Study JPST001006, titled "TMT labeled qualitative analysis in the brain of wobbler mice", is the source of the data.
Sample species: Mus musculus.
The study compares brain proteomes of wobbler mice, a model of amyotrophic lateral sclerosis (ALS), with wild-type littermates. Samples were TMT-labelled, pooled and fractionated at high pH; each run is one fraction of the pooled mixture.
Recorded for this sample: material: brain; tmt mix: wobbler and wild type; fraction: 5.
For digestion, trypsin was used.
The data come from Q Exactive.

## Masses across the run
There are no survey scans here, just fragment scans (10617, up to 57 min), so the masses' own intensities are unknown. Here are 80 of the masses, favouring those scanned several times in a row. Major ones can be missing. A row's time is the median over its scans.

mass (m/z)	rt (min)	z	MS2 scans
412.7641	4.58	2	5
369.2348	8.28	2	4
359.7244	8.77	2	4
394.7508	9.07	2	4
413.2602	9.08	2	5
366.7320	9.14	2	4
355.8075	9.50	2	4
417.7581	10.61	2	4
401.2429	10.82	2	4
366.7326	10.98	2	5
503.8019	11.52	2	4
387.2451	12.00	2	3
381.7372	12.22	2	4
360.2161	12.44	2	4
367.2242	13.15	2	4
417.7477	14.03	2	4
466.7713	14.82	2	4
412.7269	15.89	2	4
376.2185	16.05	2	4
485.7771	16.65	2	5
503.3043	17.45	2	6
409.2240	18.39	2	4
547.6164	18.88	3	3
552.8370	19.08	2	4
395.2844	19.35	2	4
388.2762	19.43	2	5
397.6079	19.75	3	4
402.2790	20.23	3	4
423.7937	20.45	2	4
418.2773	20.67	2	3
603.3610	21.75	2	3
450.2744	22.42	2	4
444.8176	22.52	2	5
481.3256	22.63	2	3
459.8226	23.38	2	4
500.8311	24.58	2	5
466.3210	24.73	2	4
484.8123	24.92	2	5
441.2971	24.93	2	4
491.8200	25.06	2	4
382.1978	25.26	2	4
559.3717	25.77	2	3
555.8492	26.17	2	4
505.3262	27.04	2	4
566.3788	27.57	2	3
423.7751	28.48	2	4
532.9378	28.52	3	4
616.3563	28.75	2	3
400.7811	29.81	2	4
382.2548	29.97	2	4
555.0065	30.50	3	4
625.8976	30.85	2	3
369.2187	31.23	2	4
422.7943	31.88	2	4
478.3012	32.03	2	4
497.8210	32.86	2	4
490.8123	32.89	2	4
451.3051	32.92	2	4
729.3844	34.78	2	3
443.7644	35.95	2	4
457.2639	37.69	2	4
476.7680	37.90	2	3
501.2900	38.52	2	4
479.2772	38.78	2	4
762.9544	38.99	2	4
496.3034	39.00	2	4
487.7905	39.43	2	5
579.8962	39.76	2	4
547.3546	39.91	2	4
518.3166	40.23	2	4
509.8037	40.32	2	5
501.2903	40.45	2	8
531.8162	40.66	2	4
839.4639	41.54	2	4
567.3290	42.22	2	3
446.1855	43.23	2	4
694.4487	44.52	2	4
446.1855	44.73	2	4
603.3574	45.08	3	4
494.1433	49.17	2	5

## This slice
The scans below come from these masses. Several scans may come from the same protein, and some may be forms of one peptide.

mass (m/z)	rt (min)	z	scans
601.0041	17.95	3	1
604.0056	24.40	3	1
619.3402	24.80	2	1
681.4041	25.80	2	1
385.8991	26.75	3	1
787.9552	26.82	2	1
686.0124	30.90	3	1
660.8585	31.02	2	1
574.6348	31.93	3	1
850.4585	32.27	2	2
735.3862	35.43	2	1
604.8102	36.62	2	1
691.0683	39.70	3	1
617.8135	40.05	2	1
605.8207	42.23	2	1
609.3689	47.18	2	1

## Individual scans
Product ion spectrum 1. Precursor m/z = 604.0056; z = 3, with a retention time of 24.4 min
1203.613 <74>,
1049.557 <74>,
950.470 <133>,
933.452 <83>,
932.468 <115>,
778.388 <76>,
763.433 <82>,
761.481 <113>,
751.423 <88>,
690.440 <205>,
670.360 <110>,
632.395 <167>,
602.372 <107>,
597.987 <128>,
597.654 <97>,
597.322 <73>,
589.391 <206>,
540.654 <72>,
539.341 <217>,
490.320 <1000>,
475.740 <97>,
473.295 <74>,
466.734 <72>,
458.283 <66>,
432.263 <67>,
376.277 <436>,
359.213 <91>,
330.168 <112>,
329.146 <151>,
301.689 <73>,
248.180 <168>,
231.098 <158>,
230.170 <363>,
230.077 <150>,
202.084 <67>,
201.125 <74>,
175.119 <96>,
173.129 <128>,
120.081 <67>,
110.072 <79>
Assignment: NDVLAHQATVATVNK[TMT6plex]
Confidence in the match: 99%
Not ruled out: none
From: Microtubule-actin cross-linking factor 1, isoforms 1/2/3/4 (Macf1, Q9QXZ0)
Annotated peaks: imm H = 110.072, internal TV-CO = 173.129, internal TV = 201.125, a2 = 202.084, b2 = 230.077, whole tag = 230.170, b3 = 329.146, y1 = 376.277, b9-H2O^2 = 466.734, y2-NH3 = 473.295, b9^2 = 475.740, y2 = 490.320, y3 = 589.391, y4 = 690.440, y5 = 761.481, b7 = 778.388, b9-H2O = 932.468, b9-NH3 = 933.452, b9 = 950.470, b10 = 1049.557, b12-H2O = 1203.613

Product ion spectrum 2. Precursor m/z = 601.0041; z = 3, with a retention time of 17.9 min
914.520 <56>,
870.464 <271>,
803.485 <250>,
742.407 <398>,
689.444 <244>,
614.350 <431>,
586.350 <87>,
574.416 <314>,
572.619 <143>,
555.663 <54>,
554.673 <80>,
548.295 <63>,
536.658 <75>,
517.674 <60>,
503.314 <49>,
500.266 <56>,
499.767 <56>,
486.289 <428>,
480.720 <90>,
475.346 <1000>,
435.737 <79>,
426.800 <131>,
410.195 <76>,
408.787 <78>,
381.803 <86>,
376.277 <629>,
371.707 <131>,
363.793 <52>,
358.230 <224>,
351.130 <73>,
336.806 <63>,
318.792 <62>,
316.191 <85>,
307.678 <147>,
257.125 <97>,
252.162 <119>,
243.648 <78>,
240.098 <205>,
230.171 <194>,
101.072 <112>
Assignment: [TMT6plex]-QQQQQQNDVVK[TMT6plex]
Confidence in the match: 99%
Not ruled out: none
From: Ras-related protein Rab-35 (Rab35, Q6PHN9)
Annotated peaks: imm Q = 101.072, whole tag = 230.171, internal QQ = 257.125, b1 = 358.230, y1 = 376.277, y2 = 475.346, b2 = 486.289, y3 = 574.416, a3 = 586.350, b3 = 614.350, y4 = 689.444, b4 = 742.407, y5 = 803.485, b5 = 870.464, y6-NH3 = 914.520

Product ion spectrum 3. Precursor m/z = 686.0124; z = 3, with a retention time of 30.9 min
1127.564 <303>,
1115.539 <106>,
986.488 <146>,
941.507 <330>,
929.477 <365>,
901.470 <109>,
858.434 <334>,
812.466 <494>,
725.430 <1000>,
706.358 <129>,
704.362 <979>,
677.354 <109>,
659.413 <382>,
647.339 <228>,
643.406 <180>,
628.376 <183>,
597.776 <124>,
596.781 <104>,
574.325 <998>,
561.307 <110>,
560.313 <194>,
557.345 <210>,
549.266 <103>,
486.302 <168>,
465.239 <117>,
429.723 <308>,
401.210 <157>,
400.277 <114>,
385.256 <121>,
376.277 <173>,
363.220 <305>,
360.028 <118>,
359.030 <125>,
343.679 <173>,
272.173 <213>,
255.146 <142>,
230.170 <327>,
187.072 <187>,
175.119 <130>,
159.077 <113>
Assignment: [TMT6plex]-GLC[Carbamidomethyl]SGPGAGEESPAATLPR
Confidence in the match: 99%
Not ruled out: none
From: Membrane-associated progesterone receptor component 2 (Pgrmc2, Q80UU9)
Annotated peaks: internal GE-CO = 159.077, y1 = 175.119, internal GE = 187.072, whole tag = 230.170, y2-NH3 = 255.146, y2 = 272.173, y7^2 = 363.220, y3 = 385.256, b2 = 400.277, y4 = 486.302, y5 = 557.345, b3 = 560.313, y6 = 628.376, b4 = 647.339, b5 = 704.362, y7 = 725.430, y8 = 812.466, b7 = 858.434, b8 = 929.477, y9 = 941.507, b9 = 986.488, b10 = 1115.539, y11 = 1127.564

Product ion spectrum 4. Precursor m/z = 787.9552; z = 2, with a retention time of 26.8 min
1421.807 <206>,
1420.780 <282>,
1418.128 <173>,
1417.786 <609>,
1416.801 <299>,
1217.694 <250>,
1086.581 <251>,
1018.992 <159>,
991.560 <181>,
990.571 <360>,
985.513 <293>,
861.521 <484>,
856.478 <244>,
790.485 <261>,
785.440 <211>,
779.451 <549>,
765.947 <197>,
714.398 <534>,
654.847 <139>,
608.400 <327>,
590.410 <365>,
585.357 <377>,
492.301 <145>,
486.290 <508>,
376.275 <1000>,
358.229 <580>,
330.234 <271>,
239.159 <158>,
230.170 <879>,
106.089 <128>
Assignment: [TMT6plex]-QQVEAAETIK[TMT6plex]
Confidence in the match: 99%
Not ruled out: none
From: Microtubule-actin cross-linking factor 1, isoforms 1/2/3/4 (Macf1, Q9QXZ0)
Annotated peaks: whole tag = 230.170, a1 = 330.234, b1 = 358.229, y1 = 376.275, b2 = 486.290, b3 = 585.357, y3 = 590.410, b4 = 714.398, precursor-NH3^2 = 779.451, b5 = 785.440, y5 = 790.485, b6 = 856.478, y6 = 861.521, b7 = 985.513, y7 = 990.571, b8 = 1086.581, y9 = 1217.694

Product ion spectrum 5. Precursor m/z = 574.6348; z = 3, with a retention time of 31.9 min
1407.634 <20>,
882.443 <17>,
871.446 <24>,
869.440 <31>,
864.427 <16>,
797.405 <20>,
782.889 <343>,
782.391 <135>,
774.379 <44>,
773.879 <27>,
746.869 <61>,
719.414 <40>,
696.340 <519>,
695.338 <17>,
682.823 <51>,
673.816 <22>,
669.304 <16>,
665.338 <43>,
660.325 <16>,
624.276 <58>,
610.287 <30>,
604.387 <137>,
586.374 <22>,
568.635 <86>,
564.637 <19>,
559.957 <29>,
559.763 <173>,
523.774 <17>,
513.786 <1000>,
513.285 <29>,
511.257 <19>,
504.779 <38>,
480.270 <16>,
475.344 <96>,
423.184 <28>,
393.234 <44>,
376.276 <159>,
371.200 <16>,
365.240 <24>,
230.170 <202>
Assignment: [TMT6plex]-YSTDVSVDEVK[TMT6plex] plus a sodium ion in place of a proton (+21.982 Da), site not determined
Confidence in the match: 90%
Not ruled out: none
From: Glutamate dehydrogenase 1, mitochondrial (Glud1, P26443)
Annotated peaks: whole tag = 230.170, a1 = 365.240, y4^2 = 371.200, y1 = 376.276, b1 = 393.234, y2 = 475.344, b2 = 480.270, y7-H2O^2 = 504.779, y7^2 = 513.786, precursor-H2O^3 = 568.635, y10^2 = 665.338, b4 = 696.340, b6-H2O = 864.427, b6 = 882.443

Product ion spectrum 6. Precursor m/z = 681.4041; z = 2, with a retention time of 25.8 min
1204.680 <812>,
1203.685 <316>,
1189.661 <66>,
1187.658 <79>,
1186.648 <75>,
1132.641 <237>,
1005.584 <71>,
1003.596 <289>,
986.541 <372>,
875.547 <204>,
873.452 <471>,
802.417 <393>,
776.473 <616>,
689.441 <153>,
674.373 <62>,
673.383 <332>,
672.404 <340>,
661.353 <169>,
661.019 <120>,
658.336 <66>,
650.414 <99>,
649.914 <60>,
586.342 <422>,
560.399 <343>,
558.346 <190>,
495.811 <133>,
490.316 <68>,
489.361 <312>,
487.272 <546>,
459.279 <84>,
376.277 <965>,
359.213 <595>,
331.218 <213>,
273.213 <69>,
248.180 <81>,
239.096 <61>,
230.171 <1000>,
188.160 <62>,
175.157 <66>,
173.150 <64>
Assignment: [TMT6plex]-EQVSEAIK[TMT6plex]
Confidence in the match: 99%
Not ruled out: none
From: Microtubule-actin cross-linking factor 1, isoforms 1/2/3/4 (Macf1, Q9QXZ0)
Annotated peaks: whole tag = 230.171, a1 = 331.218, b1 = 359.213, y1 = 376.277, a2 = 459.279, b2 = 487.272, y2 = 489.361, a3 = 558.346, y3 = 560.399, b3 = 586.342, precursor-H2O^2 = 672.404, y4 = 689.441, y5 = 776.473, b5 = 802.417, b6 = 873.452, y6 = 875.547, b7 = 986.541, y7 = 1003.596

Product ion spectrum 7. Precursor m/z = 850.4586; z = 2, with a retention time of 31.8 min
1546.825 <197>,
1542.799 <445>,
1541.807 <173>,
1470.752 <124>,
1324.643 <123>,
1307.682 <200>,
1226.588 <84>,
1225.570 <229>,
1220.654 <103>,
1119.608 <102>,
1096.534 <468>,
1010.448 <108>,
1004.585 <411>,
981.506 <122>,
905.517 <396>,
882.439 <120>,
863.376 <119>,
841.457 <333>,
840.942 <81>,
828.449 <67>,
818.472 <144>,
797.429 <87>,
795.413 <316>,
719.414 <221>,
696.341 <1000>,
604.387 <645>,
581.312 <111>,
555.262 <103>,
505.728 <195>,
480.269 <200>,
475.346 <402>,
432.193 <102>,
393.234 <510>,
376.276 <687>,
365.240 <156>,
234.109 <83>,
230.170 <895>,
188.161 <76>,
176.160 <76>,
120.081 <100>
Compared with scan 5, this peptide measures about 21.98 Da lighter. Recurring here: that scan's b1, b2, b4, b6, y1 and y2.
Assignment: [TMT6plex]-YSTDVSVDEVK[TMT6plex]
Confidence in the match: 99%
Not ruled out: none
From: Glutamate dehydrogenase 1, mitochondrial (Glud1, P26443)
Annotated peaks: whole tag = 230.170, a1 = 365.240, y1 = 376.276, b1 = 393.234, y2 = 475.346, b2 = 480.269, b3 = 581.312, y3 = 604.387, b4 = 696.341, y4 = 719.414, b5 = 795.413, y5 = 818.472, precursor-H2O^2 = 841.457, b6 = 882.439, y6 = 905.517, b7 = 981.506, y7 = 1004.585, b8 = 1096.534, y8 = 1119.608, y9 = 1220.654, b9 = 1225.570, y10 = 1307.682, b10 = 1324.643

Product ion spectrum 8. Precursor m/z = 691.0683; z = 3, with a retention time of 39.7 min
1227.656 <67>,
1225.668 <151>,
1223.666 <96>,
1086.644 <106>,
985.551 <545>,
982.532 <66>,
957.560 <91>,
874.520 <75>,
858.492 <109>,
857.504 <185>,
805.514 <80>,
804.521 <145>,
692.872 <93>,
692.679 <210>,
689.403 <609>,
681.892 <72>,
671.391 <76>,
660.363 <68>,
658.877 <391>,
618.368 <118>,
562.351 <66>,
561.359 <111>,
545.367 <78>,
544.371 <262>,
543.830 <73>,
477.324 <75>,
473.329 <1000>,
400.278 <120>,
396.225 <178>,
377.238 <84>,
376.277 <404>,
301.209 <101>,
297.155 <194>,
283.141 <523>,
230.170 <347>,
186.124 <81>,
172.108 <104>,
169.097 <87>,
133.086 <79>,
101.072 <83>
Assignment: [TMT6plex]-LSSTAPAQPGQLFAPK[TMT6plex]
Confidence in the match: 99%
Not ruled out: none
From: Myotubularin-related protein 5 (Sbf1, Q6ZPE2)
Annotated peaks: imm Q = 101.072, internal AP = 169.097, whole tag = 230.170, internal QPG = 283.141, internal PAQ = 297.155, y1 = 376.277, internal PGQL = 396.225, y2 = 473.329, y8^2 = 543.830, y3 = 544.371, b4 = 618.368, b5-H2O = 671.391, b5 = 689.403, y5 = 804.521, b7 = 857.504, a8 = 957.560, b8 = 985.551, y8 = 1086.644

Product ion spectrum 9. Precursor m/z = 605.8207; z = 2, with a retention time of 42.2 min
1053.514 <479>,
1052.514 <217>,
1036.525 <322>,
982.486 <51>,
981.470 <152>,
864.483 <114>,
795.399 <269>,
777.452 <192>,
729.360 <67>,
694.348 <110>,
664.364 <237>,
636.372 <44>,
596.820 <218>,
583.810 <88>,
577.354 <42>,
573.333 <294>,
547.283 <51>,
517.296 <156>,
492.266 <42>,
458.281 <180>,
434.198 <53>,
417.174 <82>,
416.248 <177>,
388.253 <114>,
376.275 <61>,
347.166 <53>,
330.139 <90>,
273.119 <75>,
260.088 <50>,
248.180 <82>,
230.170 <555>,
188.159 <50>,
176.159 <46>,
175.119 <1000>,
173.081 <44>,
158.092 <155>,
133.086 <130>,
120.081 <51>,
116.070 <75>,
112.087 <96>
Assignment: [TMT6plex]-WTFLSGDR
Confidence in the match: 99%
Not ruled out: none
From: Brevican core protein (Bcan, Q61361)
Annotated peaks: imm R-NH3 = 112.087, imm F = 120.081, y1-NH3 = 158.092, y1 = 175.119, whole tag = 230.170, internal SGD = 260.088, y2-NH3 = 273.119, y3-NH3 = 330.139, y3 = 347.166, a1 = 388.253, b1 = 416.248, y4-NH3 = 417.174, y4 = 434.198, b2 = 517.296, y5 = 547.283, precursor-H2O^2 = 596.820, a3 = 636.372, b3 = 664.364, y6 = 694.348, b4 = 777.452, y7 = 795.399, b5 = 864.483, b7 = 1036.525

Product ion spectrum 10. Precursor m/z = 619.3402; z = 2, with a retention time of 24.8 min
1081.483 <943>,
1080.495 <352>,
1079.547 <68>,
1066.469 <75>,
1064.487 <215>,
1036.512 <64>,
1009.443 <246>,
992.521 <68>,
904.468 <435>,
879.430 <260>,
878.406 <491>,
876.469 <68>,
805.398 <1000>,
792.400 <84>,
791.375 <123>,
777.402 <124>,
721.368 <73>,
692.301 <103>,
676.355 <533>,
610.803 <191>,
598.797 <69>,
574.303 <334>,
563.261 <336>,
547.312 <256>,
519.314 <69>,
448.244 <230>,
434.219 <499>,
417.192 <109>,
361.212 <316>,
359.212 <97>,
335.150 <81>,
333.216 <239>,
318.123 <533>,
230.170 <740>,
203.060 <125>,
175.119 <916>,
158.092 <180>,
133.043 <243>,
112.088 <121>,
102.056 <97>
Assignment: [TMT6plex]-EQYAASLAR
Confidence in the match: 99%
Not ruled out: none
From: Microtubule-actin cross-linking factor 1, isoforms 1/2/3/4 (Macf1, Q9QXZ0)
Annotated peaks: imm E = 102.056, imm R-NH3 = 112.088, y1-NH3 = 158.092, y1 = 175.119, whole tag = 230.170, b1 = 359.212, b4 = 721.368, b5 = 792.400, b6 = 879.430, b7 = 992.521
Probable co-eluting peptide: [TMT6plex]-MSVEEVC[Carbamidomethyl]R/2 at m/z 619.81, with y2 = 335.150, y3 = 434.219, b2 = 448.244, b3 = 547.312, y4 = 563.261, b4 = 676.355, y5 = 692.301, b5 = 805.398, y7 = 878.406, b7 = 1064.487

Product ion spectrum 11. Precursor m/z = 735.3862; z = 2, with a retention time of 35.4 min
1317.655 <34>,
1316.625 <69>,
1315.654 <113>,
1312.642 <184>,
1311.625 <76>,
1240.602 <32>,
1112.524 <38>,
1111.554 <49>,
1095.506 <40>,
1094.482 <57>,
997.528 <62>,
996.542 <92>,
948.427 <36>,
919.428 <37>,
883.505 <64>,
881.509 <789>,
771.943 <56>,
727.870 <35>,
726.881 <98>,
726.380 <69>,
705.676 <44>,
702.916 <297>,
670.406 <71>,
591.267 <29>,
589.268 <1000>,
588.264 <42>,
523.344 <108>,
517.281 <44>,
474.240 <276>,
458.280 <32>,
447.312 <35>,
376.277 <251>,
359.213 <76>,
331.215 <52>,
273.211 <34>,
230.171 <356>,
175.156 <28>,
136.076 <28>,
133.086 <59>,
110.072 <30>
Assignment: [TMT6plex]-EDDPNFFK[TMT6plex]
Confidence in the match: 99%
Not ruled out: none
From: Glutamate dehydrogenase 1, mitochondrial (Glud1, P26443)
Annotated peaks: whole tag = 230.171, a1 = 331.215, b1 = 359.213, y1 = 376.277, b2 = 474.240, y2 = 523.344, b3 = 589.268, y3 = 670.406, precursor-H2O^2 = 726.380, precursor-NH3^2 = 726.881, y5 = 881.509, y6 = 996.542, y7 = 1111.554

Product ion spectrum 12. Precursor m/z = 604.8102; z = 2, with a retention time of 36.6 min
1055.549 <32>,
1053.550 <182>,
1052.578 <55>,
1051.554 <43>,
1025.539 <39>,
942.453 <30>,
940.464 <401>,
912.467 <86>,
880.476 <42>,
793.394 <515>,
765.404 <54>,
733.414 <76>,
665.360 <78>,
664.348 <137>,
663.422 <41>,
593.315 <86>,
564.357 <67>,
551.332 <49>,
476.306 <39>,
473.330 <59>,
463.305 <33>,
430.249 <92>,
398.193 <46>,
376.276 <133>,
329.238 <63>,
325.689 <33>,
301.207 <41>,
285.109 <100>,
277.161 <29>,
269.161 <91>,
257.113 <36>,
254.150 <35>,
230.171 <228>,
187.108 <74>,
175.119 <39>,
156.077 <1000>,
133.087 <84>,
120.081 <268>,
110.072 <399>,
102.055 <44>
Assignment: [TMT6plex]-AEYAEFLH
Confidence in the match: 99%
Not ruled out: none
From: Dynamin-3 (Dnm3, Q8BZ98)
Annotated peaks: imm E = 102.055, imm H = 110.072, imm F = 120.081, y1 = 156.077, whole tag = 230.171, y2 = 269.161, b1 = 301.207, b2 = 430.249, b3 = 593.315, b4 = 664.348, a5 = 765.404, b5 = 793.394, a6 = 912.467, b6 = 940.464, b7 = 1053.550

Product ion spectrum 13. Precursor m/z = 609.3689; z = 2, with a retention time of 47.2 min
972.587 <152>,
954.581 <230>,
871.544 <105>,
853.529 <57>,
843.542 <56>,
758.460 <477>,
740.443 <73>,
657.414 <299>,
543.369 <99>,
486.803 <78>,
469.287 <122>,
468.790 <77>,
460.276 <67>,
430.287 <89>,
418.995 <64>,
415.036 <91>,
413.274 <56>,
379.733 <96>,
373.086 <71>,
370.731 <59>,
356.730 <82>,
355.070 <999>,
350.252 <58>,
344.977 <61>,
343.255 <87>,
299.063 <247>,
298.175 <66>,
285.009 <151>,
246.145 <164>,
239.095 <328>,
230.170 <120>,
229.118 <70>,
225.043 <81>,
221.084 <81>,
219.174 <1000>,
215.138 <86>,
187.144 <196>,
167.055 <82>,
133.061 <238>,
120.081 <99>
Assignment: [TMT6plex]-ISLNTLTLN
Confidence in the match: 99%
Not ruled out: none
From: Flotillin-1 (Flot1, O08917)
Annotated peaks: y1 = 133.061, y2-NH3 = 229.118, whole tag = 230.170, y2 = 246.145, b1 = 343.255, b2 = 430.287, y4 = 460.276, b3 = 543.369, b4 = 657.414, b5-H2O = 740.443, b5 = 758.460, b6-H2O = 853.529, b6 = 871.544, b7-H2O = 954.581, b7 = 972.587

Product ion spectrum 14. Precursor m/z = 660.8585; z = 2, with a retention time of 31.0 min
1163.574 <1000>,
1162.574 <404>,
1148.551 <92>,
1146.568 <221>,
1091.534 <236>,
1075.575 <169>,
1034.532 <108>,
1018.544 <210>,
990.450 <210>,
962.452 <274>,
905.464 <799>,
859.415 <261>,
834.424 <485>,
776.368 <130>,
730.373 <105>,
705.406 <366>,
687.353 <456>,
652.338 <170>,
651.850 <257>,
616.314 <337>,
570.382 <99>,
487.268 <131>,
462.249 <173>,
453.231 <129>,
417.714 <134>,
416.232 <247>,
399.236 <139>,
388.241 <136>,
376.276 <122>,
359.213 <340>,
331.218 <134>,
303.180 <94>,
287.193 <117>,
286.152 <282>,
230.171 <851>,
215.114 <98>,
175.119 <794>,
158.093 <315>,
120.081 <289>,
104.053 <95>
Assignment: [TMT6plex]-GEAEAFAIGAR
Confidence in the match: 99%
Not ruled out: none
From: Flotillin-1 (Flot1, O08917)
Annotated peaks: imm F = 120.081, y1-NH3 = 158.093, y1 = 175.119, whole tag = 230.171, y3-NH3 = 286.152, b1 = 287.193, y3 = 303.180, a2 = 388.241, y4-NH3 = 399.236, b2 = 416.232, b3 = 487.268, b4 = 616.314, precursor-H2O^2 = 651.850, precursor-NH3^2 = 652.338, b5 = 687.353, y7 = 705.406, b6 = 834.424, b7 = 905.464, b8 = 1018.544, y10 = 1034.532, b9 = 1075.575
Probable co-eluting peptide: [TMT6plex]-EWGQEMVGR/2 at m/z 660.83, with y4 = 462.249, b4 = 730.373, b5 = 859.415, y8 = 962.452

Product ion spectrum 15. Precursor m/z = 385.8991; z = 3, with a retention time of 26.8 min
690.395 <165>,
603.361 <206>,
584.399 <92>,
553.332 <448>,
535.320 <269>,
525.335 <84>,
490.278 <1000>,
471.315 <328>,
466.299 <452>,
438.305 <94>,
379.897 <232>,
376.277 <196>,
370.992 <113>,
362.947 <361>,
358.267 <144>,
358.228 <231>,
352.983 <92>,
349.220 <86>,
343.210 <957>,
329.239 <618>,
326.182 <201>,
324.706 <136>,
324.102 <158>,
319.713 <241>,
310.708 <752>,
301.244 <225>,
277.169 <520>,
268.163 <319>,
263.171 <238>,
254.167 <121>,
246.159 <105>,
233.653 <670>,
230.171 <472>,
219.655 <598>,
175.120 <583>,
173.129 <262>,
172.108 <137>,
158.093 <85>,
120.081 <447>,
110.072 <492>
Assignment: [TMT6plex]-VHSIFPAR
Confidence in the match: 99%
Not ruled out: none
From: Plexin-B1 (Plxnb1, Q8CJH3)
Annotated peaks: imm H = 110.072, imm F = 120.081, y1-NH3 = 158.093, y3^2 = 172.108, y1 = 175.120, whole tag = 230.171, b2^2 = 233.653, y2 = 246.159, b3-H2O^2 = 268.163, b3^2 = 277.169, a1 = 301.244, b4-H2O^2 = 324.706, y3-NH3 = 326.182, b1 = 329.239, y3 = 343.210, precursor-H2O^3 = 379.897, a2 = 438.305, b2 = 466.299, y4 = 490.278, a3 = 525.335, b3-H2O = 535.320, b3 = 553.332, y5 = 603.361, y6 = 690.395

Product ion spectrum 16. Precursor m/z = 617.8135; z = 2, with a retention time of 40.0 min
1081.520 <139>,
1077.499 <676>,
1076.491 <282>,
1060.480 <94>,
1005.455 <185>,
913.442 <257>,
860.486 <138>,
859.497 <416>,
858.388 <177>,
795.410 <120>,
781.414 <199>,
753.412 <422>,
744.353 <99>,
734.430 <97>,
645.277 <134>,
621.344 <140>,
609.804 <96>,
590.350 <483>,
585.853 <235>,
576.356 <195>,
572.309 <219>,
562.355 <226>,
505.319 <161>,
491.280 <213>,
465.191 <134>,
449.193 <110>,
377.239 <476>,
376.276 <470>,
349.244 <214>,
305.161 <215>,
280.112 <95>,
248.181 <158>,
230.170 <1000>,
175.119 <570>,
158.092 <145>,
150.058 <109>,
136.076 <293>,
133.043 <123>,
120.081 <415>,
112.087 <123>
Assignment: [TMT6plex]-FNVYC[Carbamidomethyl]FR
Confidence in the match: 99%
Not ruled out: none
From: Brevican core protein (Bcan, Q61361)
Annotated peaks: imm R-NH3 = 112.087, imm F = 120.081, imm C(cam) = 133.043, imm Y = 136.076, y1-NH3 = 158.092, y1 = 175.119, whole tag = 230.170, y2-NH3 = 305.161, a1 = 349.244, b1 = 377.239, y3-NH3 = 465.191, b2 = 491.280, a3 = 562.355, b3 = 590.350, y4 = 645.277, y5 = 744.353, b4 = 753.412, y6 = 858.388, b5 = 913.442

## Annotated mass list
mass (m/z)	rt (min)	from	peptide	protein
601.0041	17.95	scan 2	[TMT6plex]-QQQQQQNDVVK[TMT6plex]	Rab35
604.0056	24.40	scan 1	NDVLAHQATVATVNK[TMT6plex]	Macf1
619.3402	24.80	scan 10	[TMT6plex]-EQYAASLAR	Macf1
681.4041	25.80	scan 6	[TMT6plex]-EQVSEAIK[TMT6plex]	Macf1
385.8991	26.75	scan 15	[TMT6plex]-VHSIFPAR	Plxnb1
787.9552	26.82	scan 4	[TMT6plex]-QQVEAAETIK[TMT6plex]	Macf1
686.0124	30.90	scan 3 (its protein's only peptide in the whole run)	[TMT6plex]-GLC[Carbamidomethyl]SGPGAGEESPAATLPR	Pgrmc2 (rests on one peptide)
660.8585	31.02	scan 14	[TMT6plex]-GEAEAFAIGAR	Flot1
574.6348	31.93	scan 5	[TMT6plex]-YSTDVSVDEVK[TMT6plex], carrying a sodium ion in place of a proton (+21.982 Da) at an undetermined site	Glud1
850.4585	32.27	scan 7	[TMT6plex]-YSTDVSVDEVK[TMT6plex]	Glud1
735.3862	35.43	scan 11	[TMT6plex]-EDDPNFFK[TMT6plex]	Glud1
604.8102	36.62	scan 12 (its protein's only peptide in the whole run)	[TMT6plex]-AEYAEFLH	Dnm3 (rests on one peptide)
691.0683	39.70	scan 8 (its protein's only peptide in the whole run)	[TMT6plex]-LSSTAPAQPGQLFAPK[TMT6plex]	Sbf1 (rests on one peptide)
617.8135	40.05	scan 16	[TMT6plex]-FNVYC[Carbamidomethyl]FR	Bcan
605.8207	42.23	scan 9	[TMT6plex]-WTFLSGDR	Bcan
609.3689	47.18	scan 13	[TMT6plex]-ISLNTLTLN	Flot1

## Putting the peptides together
- Scans 1, 4, 6 and 10: 4 peptides of Microtubule-actin cross-linking factor 1, isoforms 1/2/3/4 (Macf1, Q9QXZ0). These scans cover residues 1479-1486, 3823-3831, 5998-6007 and 6227-6241 of its 7354 residues.
- Scans 5, 7 and 11: 2 peptides of Glutamate dehydrogenase 1, mitochondrial (Glud1, P26443). These scans cover residues 61-68 and 152-162 of its 558 residues.
- Scans 9 and 16: 2 peptides of Brevican core protein (Bcan, Q61361). These scans cover residues 78-85 and 347-353 of its 883 residues.
- Scans 13 and 14: 2 peptides of Flotillin-1 (Flot1, O08917). These scans cover residues 41-49 and 320-330 of its 428 residues.